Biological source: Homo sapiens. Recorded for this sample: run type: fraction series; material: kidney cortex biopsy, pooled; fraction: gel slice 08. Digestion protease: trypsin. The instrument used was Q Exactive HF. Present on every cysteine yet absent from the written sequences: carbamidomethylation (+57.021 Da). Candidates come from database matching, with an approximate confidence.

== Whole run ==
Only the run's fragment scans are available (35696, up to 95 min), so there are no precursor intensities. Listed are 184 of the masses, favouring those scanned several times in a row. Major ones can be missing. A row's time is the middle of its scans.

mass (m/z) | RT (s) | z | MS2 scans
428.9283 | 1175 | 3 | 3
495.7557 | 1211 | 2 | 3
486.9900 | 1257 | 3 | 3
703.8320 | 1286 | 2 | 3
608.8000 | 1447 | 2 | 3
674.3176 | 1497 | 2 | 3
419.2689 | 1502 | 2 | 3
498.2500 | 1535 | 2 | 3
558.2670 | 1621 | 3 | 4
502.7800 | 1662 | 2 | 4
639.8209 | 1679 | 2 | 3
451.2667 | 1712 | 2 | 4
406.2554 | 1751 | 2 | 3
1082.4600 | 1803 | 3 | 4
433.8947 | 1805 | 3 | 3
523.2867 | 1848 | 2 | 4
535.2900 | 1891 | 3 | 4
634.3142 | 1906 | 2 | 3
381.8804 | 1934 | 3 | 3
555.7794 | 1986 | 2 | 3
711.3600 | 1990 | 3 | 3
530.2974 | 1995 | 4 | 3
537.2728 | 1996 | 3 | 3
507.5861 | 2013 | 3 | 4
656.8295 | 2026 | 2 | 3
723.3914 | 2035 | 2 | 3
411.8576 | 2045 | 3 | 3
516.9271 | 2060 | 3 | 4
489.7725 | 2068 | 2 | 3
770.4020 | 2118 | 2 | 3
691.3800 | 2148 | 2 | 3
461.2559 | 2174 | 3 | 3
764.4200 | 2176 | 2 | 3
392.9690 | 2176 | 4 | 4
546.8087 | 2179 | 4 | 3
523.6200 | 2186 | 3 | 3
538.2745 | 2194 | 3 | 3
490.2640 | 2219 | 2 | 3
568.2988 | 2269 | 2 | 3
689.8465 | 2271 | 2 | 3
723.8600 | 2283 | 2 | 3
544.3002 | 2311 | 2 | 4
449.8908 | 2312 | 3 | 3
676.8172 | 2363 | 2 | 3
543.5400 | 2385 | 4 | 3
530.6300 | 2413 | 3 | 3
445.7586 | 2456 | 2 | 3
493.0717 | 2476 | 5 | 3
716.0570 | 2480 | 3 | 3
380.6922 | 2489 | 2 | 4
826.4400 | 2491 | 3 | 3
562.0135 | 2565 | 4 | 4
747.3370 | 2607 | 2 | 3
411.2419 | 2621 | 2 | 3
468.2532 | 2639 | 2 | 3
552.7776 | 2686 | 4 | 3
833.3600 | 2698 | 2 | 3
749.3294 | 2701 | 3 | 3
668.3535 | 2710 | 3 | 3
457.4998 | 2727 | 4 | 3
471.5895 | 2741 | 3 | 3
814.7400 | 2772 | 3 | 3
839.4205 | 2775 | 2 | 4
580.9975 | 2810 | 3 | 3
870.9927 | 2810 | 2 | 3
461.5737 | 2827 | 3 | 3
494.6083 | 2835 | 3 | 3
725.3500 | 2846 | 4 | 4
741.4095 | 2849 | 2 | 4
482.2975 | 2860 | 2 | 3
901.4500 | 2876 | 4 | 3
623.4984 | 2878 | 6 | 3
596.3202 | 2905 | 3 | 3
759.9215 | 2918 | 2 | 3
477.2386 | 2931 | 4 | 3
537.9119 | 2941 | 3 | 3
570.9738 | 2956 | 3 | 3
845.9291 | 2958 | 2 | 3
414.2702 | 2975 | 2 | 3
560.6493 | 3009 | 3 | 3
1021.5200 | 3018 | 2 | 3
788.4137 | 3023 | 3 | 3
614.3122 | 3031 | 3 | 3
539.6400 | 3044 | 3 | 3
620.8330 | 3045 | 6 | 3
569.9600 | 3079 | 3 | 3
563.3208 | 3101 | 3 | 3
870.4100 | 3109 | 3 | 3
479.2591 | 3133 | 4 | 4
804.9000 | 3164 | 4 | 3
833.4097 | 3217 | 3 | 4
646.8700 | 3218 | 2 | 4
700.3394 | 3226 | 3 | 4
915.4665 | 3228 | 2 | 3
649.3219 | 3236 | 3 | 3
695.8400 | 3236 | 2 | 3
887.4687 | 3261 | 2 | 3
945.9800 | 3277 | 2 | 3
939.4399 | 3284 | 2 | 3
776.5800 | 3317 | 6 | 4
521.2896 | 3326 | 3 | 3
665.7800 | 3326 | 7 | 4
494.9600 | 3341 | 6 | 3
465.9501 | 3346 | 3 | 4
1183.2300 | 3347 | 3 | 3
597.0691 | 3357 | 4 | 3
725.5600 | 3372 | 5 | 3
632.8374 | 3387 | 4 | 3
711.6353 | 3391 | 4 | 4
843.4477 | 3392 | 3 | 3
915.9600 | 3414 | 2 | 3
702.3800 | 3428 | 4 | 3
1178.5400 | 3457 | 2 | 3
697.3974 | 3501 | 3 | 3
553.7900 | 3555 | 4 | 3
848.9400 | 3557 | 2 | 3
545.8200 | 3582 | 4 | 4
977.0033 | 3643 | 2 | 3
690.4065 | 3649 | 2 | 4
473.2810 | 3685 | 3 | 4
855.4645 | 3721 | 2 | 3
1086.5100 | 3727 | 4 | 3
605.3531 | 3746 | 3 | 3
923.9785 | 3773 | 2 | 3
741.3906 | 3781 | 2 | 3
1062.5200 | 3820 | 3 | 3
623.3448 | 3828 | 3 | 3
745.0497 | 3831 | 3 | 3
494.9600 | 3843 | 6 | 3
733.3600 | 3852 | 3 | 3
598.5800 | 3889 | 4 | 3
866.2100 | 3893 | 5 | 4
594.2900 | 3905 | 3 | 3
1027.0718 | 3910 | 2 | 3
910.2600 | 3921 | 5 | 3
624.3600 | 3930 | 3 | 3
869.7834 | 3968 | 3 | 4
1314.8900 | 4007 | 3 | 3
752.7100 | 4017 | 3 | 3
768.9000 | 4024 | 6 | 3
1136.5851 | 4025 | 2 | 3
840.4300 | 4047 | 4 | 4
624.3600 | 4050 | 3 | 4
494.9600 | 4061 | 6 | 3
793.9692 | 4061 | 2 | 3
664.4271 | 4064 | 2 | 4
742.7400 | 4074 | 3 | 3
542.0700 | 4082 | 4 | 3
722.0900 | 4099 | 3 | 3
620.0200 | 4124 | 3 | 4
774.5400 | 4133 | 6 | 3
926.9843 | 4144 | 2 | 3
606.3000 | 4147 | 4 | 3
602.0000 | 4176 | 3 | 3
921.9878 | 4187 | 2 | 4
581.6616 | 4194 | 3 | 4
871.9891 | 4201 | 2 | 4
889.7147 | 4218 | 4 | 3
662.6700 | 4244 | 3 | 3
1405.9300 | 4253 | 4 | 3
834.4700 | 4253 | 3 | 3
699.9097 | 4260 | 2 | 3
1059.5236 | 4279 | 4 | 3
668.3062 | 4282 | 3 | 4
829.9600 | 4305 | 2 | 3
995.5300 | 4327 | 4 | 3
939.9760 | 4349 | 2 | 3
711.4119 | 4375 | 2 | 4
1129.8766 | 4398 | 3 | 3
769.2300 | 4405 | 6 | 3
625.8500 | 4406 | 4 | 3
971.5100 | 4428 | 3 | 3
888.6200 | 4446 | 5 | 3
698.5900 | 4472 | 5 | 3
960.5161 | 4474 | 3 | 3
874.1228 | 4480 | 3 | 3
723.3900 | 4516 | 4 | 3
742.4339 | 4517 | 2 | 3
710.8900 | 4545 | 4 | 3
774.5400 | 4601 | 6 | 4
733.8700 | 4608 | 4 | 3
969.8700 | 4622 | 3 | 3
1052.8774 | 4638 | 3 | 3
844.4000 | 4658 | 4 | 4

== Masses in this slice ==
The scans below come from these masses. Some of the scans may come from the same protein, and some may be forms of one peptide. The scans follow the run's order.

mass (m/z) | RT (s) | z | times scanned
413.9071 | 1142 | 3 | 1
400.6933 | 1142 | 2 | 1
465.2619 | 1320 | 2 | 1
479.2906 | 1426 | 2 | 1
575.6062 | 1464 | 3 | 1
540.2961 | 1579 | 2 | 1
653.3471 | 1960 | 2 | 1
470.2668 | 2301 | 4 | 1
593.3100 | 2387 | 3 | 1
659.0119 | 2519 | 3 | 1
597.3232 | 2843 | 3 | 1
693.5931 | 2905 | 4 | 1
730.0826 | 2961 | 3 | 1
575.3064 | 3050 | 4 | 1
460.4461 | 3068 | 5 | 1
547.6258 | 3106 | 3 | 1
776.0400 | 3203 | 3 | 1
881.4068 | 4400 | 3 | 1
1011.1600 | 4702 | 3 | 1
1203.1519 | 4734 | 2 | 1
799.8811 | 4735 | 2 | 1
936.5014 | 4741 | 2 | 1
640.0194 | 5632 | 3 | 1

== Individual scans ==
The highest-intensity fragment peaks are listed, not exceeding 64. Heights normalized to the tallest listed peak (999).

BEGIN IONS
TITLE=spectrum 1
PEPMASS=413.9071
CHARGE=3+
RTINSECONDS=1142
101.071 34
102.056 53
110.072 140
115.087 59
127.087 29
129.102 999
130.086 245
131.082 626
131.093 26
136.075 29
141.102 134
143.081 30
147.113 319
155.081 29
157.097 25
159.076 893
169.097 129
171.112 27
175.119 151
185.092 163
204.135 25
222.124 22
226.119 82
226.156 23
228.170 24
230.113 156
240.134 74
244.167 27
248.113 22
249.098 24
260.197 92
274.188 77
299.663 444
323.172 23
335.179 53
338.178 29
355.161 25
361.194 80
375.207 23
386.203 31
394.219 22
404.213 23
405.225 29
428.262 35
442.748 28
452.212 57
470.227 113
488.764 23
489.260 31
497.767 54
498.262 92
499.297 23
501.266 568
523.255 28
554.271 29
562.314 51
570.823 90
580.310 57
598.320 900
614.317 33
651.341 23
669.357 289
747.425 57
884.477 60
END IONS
Ion assignments:
101.07 immonium Q
102.06 immonium E
110.07 immonium H
129.10 y1-H2O
130.09 y1-NH3
147.11 y1
228.17 b2
260.20 y2
442.75 y7++
497.77 y8-H2O++
498.26 y8-NH3++
562.31 y9-NH3++
570.82 y9++
747.43 y6
884.48 y7
Proposed sequence: VKQHTKEELK
Certainty: secure
From: Ubiquitin-protein ligase E3A (UBE3A, Q05086)

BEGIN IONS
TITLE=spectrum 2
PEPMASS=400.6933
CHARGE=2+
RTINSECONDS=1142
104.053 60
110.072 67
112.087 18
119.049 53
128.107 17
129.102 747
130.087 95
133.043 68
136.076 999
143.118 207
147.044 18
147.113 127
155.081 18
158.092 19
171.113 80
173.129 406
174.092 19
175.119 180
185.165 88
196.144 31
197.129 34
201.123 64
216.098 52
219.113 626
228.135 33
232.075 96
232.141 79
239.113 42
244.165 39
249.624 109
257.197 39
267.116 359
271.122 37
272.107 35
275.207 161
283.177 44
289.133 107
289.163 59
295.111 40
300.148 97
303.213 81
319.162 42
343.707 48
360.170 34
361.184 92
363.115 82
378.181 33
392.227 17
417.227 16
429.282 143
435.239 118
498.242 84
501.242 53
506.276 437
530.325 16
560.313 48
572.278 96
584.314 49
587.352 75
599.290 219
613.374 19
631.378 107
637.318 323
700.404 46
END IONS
Ion assignments:
129.10 y1-H2O
130.09 y1-NH3
147.11 y1
244.17 y2
Proposed sequence: QPSEDPK
Certainty: favoured
From: WD repeat-containing protein 87 (WDR87, Q6ZQQ6), if the peptide is right

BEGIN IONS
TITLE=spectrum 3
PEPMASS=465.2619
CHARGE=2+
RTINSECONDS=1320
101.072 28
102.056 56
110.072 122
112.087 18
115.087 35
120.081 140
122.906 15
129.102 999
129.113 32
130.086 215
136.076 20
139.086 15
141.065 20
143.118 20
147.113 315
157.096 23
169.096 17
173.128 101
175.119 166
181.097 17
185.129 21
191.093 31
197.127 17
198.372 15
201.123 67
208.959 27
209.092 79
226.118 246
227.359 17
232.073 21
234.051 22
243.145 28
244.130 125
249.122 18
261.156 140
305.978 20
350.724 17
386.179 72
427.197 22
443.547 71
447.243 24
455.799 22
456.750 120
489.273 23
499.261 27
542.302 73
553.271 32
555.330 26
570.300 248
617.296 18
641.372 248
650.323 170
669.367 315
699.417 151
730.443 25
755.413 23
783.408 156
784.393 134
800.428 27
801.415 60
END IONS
Ion assignments:
112.09 immonium R-NH3
129.10 y1-H2O
129.11 immonium R
130.09 y1-NH3
147.11 y1
243.15 y2-H2O
244.13 y2-NH3
261.16 y2
350.72 y6++
386.18 b3
456.75 p-NH3++
499.26 b4
542.30 a5
553.27 b5-NH3
570.30 b5
641.37 a6
669.37 b6
755.41 a7
783.41 b7
Proposed sequence: NDRLAVNK
Certainty: secure
From: Coatomer subunit gamma-1 (COPG1, Q9Y678)

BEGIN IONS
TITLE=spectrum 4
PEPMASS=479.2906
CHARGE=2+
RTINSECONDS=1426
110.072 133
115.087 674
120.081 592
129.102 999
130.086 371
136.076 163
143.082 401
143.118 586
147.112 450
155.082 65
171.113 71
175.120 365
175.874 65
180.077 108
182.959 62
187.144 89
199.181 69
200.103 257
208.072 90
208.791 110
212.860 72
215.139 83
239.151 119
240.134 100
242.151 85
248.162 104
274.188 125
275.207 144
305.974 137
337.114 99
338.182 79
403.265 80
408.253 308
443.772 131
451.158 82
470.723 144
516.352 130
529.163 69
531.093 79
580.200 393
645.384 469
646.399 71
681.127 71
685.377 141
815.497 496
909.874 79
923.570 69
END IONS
Ion assignments:
115.09 a2
129.10 y1-H2O
130.09 y1-NH3
143.08 b2
143.12 int(GI-CO)
147.11 y1
171.11 int(GI)
200.10 b3
242.15 int(IQ)
275.21 y2
403.27 y3
408.25 y7++
443.77 y8++
516.35 y4
645.38 y5
815.50 y7
Proposed sequence: AAGIEIQKK
Certainty: secure
From: Cell division cycle 5-like protein (CDC5L, Q99459)

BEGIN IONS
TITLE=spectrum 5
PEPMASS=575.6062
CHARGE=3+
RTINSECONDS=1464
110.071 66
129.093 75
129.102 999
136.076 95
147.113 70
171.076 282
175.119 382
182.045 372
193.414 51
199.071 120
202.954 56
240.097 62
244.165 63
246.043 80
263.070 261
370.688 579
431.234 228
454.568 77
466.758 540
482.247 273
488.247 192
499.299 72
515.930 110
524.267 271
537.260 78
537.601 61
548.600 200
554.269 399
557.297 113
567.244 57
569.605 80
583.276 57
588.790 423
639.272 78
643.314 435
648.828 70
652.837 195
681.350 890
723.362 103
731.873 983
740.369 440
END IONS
Ion assignments:
136.08 immonium Y
175.12 y1
199.07 b2-CH4SO
263.07 b2
454.57 y12+++
466.76 y8++
499.30 y5
524.27 y9++
537.26 y14+++
554.27 p-CH4SO+++
569.61 p-H2O+++
588.79 y10++
652.84 y11++
681.35 y12++
723.36 y13-NH3++
731.87 y13++
Proposed sequence: DM[+15.9949]TGKEDNYRGPAVR
Certainty: secure
From: Coatomer subunit gamma-1 (COPG1, Q9Y678)

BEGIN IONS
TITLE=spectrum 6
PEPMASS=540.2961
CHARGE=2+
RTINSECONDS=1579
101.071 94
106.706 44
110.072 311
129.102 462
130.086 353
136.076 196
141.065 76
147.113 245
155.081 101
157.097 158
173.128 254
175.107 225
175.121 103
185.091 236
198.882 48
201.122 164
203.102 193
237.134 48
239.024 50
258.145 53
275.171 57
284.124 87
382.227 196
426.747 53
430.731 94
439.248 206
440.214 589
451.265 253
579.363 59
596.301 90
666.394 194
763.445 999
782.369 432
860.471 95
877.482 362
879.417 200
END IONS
Ion assignments:
136.08 immonium Y
175.11 a2
175.12 y1
185.09 b2-H2O
203.10 b2
382.23 y6++
430.73 y7-NH3++
439.25 y7++
451.27 y3
579.36 y4
666.39 y5
763.45 y6
877.48 y7
Proposed sequence: TTNPSKYIR
Certainty: secure
From: Coatomer subunit gamma-1 (COPG1, Q9Y678)

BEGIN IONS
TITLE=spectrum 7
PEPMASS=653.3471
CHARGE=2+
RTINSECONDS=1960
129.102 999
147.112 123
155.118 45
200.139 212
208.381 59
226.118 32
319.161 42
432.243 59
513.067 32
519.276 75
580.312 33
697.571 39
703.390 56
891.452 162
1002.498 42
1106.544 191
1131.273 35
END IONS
Ion assignments:
129.10 y1-H2O
147.11 y1
200.14 b2
319.16 y3
432.24 y4
519.28 y5
703.39 y7
891.45 y9
1002.50 y10-NH3
1106.54 y11
Proposed sequence: AKSQGMALSLGDK
Certainty: secure
From: Coatomer subunit beta (COPB1, P53618)

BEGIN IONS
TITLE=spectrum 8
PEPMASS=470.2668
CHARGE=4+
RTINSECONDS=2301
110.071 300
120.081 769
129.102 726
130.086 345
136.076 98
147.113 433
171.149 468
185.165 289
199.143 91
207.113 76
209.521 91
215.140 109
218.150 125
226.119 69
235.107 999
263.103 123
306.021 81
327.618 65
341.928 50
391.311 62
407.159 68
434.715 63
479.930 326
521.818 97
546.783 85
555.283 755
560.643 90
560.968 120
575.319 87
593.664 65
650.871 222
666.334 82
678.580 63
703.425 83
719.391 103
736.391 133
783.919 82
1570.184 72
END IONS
Ion assignments:
110.07 immonium H
129.10 y1-H2O
130.09 y1-NH3
147.11 y1
171.15 a2
199.14 b2
218.15 y2
479.93 y14+++
521.82 y11++
560.64 y16+++
593.66 y17+++
650.87 y13++
719.39 y14++
783.92 y15++
Proposed sequence: VVLEHEEVRAGAVSALAK
Certainty: probable
From: Coatomer subunit gamma-1 (COPG1, Q9Y678)

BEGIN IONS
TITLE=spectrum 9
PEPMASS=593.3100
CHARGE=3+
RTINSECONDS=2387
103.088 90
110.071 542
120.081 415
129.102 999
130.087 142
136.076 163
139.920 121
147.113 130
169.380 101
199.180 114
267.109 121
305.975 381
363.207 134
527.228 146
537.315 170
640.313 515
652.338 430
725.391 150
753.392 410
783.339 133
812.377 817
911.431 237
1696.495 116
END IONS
Ion assignments:
110.07 immonium H
129.10 y1-H2O
130.09 y1-NH3
136.08 immonium Y
147.11 y1
199.18 a2
267.11 int(HE)
527.23 int(LHEM[+15.9949])
537.32 y4
640.31 b5
652.34 y5
753.39 b6
812.38 y6
911.43 y7
Proposed sequence: LLHEM[+15.9949]ILVCDAYRK as its M+1 isotope
Certainty: secure
From: Coatomer subunit beta (COPB1, P53618)

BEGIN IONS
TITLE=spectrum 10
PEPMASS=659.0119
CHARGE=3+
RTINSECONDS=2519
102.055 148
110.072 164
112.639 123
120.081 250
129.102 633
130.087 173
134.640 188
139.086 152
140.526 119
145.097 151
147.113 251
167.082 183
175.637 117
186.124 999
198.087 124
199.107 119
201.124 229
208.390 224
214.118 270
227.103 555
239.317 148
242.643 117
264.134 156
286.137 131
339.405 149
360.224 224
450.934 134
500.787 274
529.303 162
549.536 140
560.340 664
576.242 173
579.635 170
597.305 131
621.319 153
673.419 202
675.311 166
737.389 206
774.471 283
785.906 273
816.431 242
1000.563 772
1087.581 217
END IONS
Ion assignments:
102.06 immonium E
129.10 y1-H2O
130.09 y1-NH3
147.11 y1
186.12 a2
199.11 int(PE-CO)
201.12 int(TV)
214.12 b2
227.10 int(PE)
360.22 y3
500.79 y9++
560.34 y5
673.42 y6
774.47 y7
1000.56 y9
Proposed sequence: NVKEGCTVSPETISLNVK
Certainty: probable
From: Dynamin-like GTPase OPA1, mitochondrial (OPA1, O60313)

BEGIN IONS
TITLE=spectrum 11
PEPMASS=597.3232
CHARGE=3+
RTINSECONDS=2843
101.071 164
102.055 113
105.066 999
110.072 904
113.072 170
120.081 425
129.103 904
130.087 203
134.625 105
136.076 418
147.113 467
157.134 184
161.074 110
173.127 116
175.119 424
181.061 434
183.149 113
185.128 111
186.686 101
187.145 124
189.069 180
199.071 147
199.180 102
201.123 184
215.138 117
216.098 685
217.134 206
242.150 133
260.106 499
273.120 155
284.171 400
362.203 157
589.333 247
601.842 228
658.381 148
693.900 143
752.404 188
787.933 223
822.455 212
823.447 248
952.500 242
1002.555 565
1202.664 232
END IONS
Ion assignments:
101.07 immonium Q
129.10 y1-H2O
130.09 y1-NH3
147.11 y1
199.07 b2-NH3
216.10 b2
260.11 int(GMA)
273.12 b3
362.20 y3
589.33 y5
601.84 y11++
658.38 y12++
693.90 y13++
787.93 y15++
1002.56 y9
1202.66 y11
Proposed sequence: SQGMALSLGDKINLSQK
Certainty: secure
From: Coatomer subunit beta (COPB1, P53618)

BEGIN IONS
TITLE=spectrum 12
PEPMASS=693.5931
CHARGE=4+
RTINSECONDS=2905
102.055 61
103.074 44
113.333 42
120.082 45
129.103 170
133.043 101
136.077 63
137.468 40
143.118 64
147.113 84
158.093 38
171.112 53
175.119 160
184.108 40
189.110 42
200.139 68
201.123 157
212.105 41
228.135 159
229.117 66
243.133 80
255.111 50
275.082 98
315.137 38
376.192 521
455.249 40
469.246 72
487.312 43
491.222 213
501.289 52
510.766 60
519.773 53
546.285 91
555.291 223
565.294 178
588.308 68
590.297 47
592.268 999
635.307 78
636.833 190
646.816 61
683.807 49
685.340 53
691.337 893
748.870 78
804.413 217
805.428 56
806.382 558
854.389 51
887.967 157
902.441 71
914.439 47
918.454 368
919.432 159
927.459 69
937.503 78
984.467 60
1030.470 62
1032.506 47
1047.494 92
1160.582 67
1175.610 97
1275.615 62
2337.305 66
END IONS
Ion assignments:
102.06 immonium E
133.04 immonium C(cam)
143.12 a2
158.09 y1-NH3
171.11 b2
175.12 y1
200.14 int(NL-CO)
201.12 int(VT)
228.14 int(NL)
229.12 int(LD)
243.13 int(LE)
275.08 int(CN)
376.19 y3
469.25 b9++
491.22 y4
510.77 b10-H2O++
519.77 b10++
546.29 b11-H2O++
555.29 b11++
565.29 b5-H2O
592.27 y5
635.31 b12++
683.81 b13-NH3++
691.34 y6
748.87 b14++
804.41 y7
806.38 b15++
918.45 y8
937.50 b9
984.47 b18++
1030.47 y9-NH3
1032.51 b19-NH3++
1047.49 y9
1160.58 y10
1275.62 y11
Proposed sequence: VAM[+15.9949]KHPSAVTACNLDLENLVTDSNR
Certainty: secure
From: Coatomer subunit gamma-1 (COPG1, Q9Y678)

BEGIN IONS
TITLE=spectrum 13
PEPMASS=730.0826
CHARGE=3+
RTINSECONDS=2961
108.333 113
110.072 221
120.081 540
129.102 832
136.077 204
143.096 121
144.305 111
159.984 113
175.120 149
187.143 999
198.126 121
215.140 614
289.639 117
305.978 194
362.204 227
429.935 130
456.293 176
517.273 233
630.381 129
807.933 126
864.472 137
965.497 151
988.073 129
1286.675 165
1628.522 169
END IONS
Ion assignments:
120.08 immonium F
175.12 y1
187.14 a2
215.14 b2
362.20 b3
517.27 y5
807.93 y15++
864.47 y16++
1286.68 y12
Proposed sequence: TIFVLTKVDLAEKNVASPSR
Certainty: probable
From: Dynamin-like GTPase OPA1, mitochondrial (OPA1, O60313)

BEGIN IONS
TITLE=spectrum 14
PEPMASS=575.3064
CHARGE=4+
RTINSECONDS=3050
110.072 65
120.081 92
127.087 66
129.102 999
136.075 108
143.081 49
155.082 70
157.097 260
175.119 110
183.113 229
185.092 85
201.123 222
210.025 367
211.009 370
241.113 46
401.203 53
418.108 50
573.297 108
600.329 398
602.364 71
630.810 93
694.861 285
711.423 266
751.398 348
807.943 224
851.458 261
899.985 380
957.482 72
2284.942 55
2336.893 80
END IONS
Ion assignments:
110.07 immonium H
129.10 a2
136.08 immonium Y
157.10 b2
175.12 y1
183.11 int(SL-H2O)
185.09 int(PS)
201.12 int(SL)
573.30 y8++
600.33 y14+++
630.81 y9++
694.86 y10++
751.40 y11++
807.94 y12++
851.46 y13++
899.99 y14++
Proposed sequence: GVEVDPSLIKDTWHQVYRR
Certainty: secure
From: Dynamin-like GTPase OPA1, mitochondrial (OPA1, O60313)

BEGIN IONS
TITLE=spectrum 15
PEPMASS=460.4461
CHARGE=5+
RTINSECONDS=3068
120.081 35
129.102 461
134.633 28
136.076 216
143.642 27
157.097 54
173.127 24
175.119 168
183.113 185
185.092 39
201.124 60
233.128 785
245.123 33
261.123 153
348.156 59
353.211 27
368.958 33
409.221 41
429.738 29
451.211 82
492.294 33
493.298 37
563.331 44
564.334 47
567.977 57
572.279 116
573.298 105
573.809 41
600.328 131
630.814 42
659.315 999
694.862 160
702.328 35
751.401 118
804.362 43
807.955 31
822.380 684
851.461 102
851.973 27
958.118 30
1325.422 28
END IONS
The same neutral mass as scan 14, in a different charge state and at about the same time. The peaks in common include scan 14's b2, y1, y8++, y9++, y10++, y11++, y13++ and y14+++.
Ion assignments:
129.10 a2
136.08 immonium Y
157.10 b2
175.12 y1
429.74 y6++
567.98 y13+++
573.30 y8++
600.33 y14+++
630.81 y9++
694.86 y10++
751.40 y11++
851.46 y13++
Proposed sequence: GVEVDPSLIKDTWHQVYRR
Certainty: secure
From: Dynamin-like GTPase OPA1, mitochondrial (OPA1, O60313)

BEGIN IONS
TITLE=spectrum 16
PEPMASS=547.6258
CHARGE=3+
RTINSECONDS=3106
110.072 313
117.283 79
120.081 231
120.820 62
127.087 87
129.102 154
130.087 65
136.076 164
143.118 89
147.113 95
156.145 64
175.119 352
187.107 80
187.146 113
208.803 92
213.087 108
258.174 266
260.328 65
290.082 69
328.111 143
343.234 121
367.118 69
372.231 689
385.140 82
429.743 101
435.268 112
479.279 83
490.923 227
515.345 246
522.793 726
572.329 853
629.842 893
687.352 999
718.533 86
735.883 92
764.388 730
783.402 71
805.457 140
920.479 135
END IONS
Ion assignments:
143.12 a2
175.12 y1
187.11 int(VS)
213.09 int(PD)
258.17 y4++
372.23 y6++
429.74 y7++
479.28 y8++
490.92 y13+++
515.35 y4
522.79 y9++
572.33 y10++
629.84 y11++
687.35 y12++
735.88 y13++
764.39 y14++
Proposed sequence: LGPDDVSVDIDAIRR
Certainty: secure
From: Ubiquitin-protein ligase E3A (UBE3A, Q05086)

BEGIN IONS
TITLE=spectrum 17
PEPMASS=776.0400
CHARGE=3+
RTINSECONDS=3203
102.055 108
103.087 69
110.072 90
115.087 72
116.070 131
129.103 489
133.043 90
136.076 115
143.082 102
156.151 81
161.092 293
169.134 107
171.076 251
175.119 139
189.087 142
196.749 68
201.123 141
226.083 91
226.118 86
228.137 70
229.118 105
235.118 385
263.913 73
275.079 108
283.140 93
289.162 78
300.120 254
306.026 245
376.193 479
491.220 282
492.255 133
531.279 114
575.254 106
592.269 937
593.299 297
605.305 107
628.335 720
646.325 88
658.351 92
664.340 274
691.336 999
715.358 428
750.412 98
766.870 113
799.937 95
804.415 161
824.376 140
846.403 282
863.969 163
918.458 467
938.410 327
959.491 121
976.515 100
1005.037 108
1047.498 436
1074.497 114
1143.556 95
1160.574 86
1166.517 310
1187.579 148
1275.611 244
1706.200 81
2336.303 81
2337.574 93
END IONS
Relative to scan 12, the neutral mass is about 445.25 Da lighter. Recurring here: that scan's y4, y5, y6, y7, y8, y9, y10 and y11. Moved by the same mass: scan 12's b9 to 492.26 (b5 here).
Ion assignments:
102.06 immonium E
110.07 immonium H
133.04 immonium C(cam)
175.12 y1
201.12 int(VT)
229.12 int(LD)
235.12 b2
275.08 int(CN)
289.16 y2
376.19 y3
491.22 y4
492.26 b5
575.25 b11-NH3++
592.27 y5
593.30 b6
646.33 b7-H2O
664.34 b7
691.34 y6
804.42 y7
824.38 b8
918.46 y8
938.41 b9
1047.50 y9
1143.56 y10-NH3
1160.57 y10
1166.52 b11
1275.61 y11
Proposed sequence: HPSAVTACNLDLENLVTDSNR
Certainty: secure
From: Coatomer subunit gamma-1 (COPG1, Q9Y678)

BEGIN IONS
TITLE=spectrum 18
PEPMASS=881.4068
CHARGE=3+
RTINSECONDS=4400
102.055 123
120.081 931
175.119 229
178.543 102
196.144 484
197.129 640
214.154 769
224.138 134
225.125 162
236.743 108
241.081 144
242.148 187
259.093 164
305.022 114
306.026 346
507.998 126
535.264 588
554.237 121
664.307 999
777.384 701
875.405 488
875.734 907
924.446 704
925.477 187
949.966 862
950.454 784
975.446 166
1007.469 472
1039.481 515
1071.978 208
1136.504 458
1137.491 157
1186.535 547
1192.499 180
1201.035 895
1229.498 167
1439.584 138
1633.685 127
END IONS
Ion assignments:
102.06 immonium E
120.08 immonium F
175.12 y1
214.15 a2
224.14 b2-H2O
225.13 b2-NH3
241.08 int(EE-H2O)
242.15 b2
259.09 int(EE)
535.26 y4
664.31 y5
777.38 y6
875.41 p-H2O+++
875.73 p-NH3+++
924.45 y7
949.97 y16++
1007.47 y17++
1039.48 y8
1071.98 y18++
1136.50 y19++
1186.54 y9
1192.50 y20-NH3++
1201.04 y20++
1229.50 b11-NH3
Proposed sequence: QLEEEDGSRDSPLFDFIESCLR
Certainty: secure
From: Coatomer subunit gamma-1 (COPG1, Q9Y678)

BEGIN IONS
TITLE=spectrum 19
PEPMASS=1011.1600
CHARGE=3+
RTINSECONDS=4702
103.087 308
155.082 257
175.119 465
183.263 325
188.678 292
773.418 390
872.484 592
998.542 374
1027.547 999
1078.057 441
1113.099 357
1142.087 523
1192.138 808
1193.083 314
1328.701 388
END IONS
Ion assignments:
155.08 b2-H2O
175.12 y1
773.42 y7
872.48 y8
998.54 y18++
1113.10 y21++
1192.14 y23++
1328.70 y12
Proposed sequence: ATEDCATGATGPELEAKVEEVVLEAIGDR as its M+1 isotope
Certainty: probable
From: Paralemmin-3 (PALM3, A6NDB9)

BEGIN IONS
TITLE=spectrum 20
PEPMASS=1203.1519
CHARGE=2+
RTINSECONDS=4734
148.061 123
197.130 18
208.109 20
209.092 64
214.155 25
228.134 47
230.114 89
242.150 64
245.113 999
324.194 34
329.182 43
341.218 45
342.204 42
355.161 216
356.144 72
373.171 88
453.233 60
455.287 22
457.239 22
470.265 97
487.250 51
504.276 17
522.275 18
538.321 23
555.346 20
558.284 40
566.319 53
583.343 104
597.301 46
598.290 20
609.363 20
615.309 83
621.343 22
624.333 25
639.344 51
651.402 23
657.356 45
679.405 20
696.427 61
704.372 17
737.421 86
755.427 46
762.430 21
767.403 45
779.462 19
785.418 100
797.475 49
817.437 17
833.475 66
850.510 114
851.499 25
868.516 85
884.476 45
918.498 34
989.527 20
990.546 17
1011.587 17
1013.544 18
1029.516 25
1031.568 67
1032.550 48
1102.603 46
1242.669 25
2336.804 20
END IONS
Ion assignments:
737.42 b8-H2O
755.43 b8
918.50 b9
989.53 b10
Proposed sequence: TGKALNLGYALDYAQRYIFVK as its M+1 isotope
Certainty: outside chance
Could also be: GTAGGLLSSLEGLKMRPSLLM[+15.9949]TR as its M+1 isotope [outside chance]
Different peptides fit this precursor.
From: Collagen alpha-3(VI) chain (COL6A3, P12111), if the peptide is right

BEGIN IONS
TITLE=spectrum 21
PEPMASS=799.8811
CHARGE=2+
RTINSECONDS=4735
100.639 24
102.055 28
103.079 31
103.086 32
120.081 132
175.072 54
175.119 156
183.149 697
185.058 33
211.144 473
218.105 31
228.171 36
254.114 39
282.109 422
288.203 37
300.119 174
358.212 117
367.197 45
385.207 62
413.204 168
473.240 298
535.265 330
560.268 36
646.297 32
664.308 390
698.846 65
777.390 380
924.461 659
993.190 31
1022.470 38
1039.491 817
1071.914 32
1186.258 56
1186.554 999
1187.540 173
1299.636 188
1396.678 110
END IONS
Relative to scan 18, the neutral mass is about 1043.45 Da lighter. Recurring here: scan 18's y1, y4, y5, y6, y7, y8 and y9.
Ion assignments:
102.06 immonium E
120.08 immonium F
175.07 a2
175.12 y1
183.15 int(PL-CO)
185.06 b2-H2O
211.14 int(PL)
282.11 b3-H2O
288.20 y2
300.12 b3
358.21 int(PLF)
385.21 a4
413.20 b4
473.24 int(PLFD)
535.27 y4
560.27 b5
646.30 y5-H2O
664.31 y5
698.85 y11++
777.39 y6
924.46 y7
1022.47 y8-NH3
1039.49 y8
1186.55 y9
1299.64 y10
1396.68 y11
Proposed sequence: DSPLFDFIESCLR
Certainty: secure
From: Coatomer subunit gamma-1 (COPG1, Q9Y678)

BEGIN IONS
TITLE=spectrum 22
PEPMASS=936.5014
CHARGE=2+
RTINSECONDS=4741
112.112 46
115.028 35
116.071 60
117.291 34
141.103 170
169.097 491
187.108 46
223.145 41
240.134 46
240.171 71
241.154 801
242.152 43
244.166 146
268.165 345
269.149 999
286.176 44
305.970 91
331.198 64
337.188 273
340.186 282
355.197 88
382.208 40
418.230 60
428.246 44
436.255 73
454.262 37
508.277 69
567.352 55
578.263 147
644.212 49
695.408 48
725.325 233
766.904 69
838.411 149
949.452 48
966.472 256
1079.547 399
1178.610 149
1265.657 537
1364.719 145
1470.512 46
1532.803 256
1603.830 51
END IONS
Ion assignments:
141.10 int(AP-CO)
169.10 int(AP)
187.11 int(VS)
240.13 int(APA)
241.15 a2
244.17 y2
268.17 int(PAV)
269.15 b2
286.18 int(VSV)
331.20 y3
340.19 b3
355.20 int(PAVS)
418.23 y4
428.25 int(SVLQ)
454.26 int(PAVSV)
508.28 b5
567.35 int(PAVSVL)
578.26 y5
725.33 y6
766.90 y14++
838.41 y7
949.45 y8-NH3
966.47 y8
1079.55 y9
1178.61 y10
1265.66 y11
1364.72 y12
1532.80 y14
1603.83 y15
Proposed sequence: [+26.0157]-ELAPAVSVLQLFCSSPK
Certainty: probable
From: Coatomer subunit gamma-1 (COPG1, Q9Y678) (or a close relative)

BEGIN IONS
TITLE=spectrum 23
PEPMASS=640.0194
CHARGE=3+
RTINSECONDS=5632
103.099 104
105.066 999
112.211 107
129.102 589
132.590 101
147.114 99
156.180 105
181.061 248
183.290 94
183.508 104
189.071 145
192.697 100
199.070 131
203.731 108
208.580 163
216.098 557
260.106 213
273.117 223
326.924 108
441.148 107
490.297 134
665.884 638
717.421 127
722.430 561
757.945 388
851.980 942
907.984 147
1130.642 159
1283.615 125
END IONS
Against scan 11, the neutral mass is about 128.09 Da heavier. Recurring here: scan 11's b2, b3 and y1. Shifted by that mass, divided by the ion's charge: that scan's y3 to 490.30 (y4 here), y5 to 717.42 (y6 here), y9 to 1130.64 (y10 here), y11++ to 665.88 (y12++ here), y12++ to 722.43 (y13++ here).
Ion assignments:
129.10 y1-H2O
147.11 y1
199.07 b2-NH3
216.10 b2
260.11 int(GMA)
273.12 b3
490.30 y4
665.88 y12++
717.42 y6
722.43 y13++
757.95 y14++
851.98 y16++
1130.64 y10
Proposed sequence: SQGMALSLGDKINLSQKK
Certainty: secure
From: Coatomer subunit beta (COPB1, P53618)

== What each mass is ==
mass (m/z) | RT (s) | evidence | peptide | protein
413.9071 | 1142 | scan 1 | VKQHTKEELK | UBE3A
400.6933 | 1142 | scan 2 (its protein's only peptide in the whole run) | QPSEDPK (uncertain) | WDR87, if the peptide is right (rests on one peptide)
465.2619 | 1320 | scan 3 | NDRLAVNK | COPG1
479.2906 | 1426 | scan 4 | AAGIEIQKK | CDC5L
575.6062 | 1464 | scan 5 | DM[+15.9949]TGKEDNYRGPAVR | COPG1
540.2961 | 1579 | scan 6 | TTNPSKYIR | COPG1
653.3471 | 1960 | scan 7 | AKSQGMALSLGDK | COPB1
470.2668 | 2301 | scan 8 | VVLEHEEVRAGAVSALAK | COPG1
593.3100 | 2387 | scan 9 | LLHEM[+15.9949]ILVCDAYRK as its M+1 isotope | COPB1
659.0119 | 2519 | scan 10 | NVKEGCTVSPETISLNVK | OPA1
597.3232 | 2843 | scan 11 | SQGMALSLGDKINLSQK | COPB1
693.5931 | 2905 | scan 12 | VAM[+15.9949]KHPSAVTACNLDLENLVTDSNR | COPG1
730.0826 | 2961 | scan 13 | TIFVLTKVDLAEKNVASPSR | OPA1
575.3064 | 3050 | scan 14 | GVEVDPSLIKDTWHQVYRR | OPA1
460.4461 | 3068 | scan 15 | GVEVDPSLIKDTWHQVYRR | OPA1
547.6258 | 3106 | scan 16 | LGPDDVSVDIDAIRR | UBE3A
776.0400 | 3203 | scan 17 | HPSAVTACNLDLENLVTDSNR | COPG1
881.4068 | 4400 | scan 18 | QLEEEDGSRDSPLFDFIESCLR | COPG1
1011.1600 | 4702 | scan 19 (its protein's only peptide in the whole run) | ATEDCATGATGPELEAKVEEVVLEAIGDR as its M+1 isotope | PALM3 (rests on one peptide)
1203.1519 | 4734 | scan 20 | TGKALNLGYALDYAQRYIFVK as its M+1 isotope (only a guess) | COL6A3, if the peptide is right
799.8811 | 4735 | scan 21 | DSPLFDFIESCLR | COPG1
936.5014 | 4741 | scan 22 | [+26.0157]-ELAPAVSVLQLFCSSPK | COPG1 (or a close relative)
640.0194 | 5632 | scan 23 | SQGMALSLGDKINLSQKK | COPB1

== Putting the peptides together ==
- Scans 1 and 16: 2 peptides of Ubiquitin-protein ligase E3A (UBE3A, Q05086). These scans cover residues 170-179 and 227-241 of its 875 residues.
- Scans 3, 5, 6, 8, 12, 17, 18, 21 and 22: 9 peptides of Coatomer subunit gamma-1 (COPG1, Q9Y678). These scans cover residues 112-126, 206-213, 239-260, 284-300, 314-338, 466-474 and 480-497 of its 874 residues. 1 of the peptides could also come from a close relative.
- Scans 7, 9, 11 and 23: 4 peptides of Coatomer subunit beta (COPB1, P53618). These scans cover residues 94-107 and 931-950 of its 953 residues.
- Scans 10, 13, 14 and 15: 3 peptides of Dynamin-like GTPase OPA1, mitochondrial (OPA1, O60313). These scans cover residues 370-387, 462-481 and 825-843 of its 960 residues.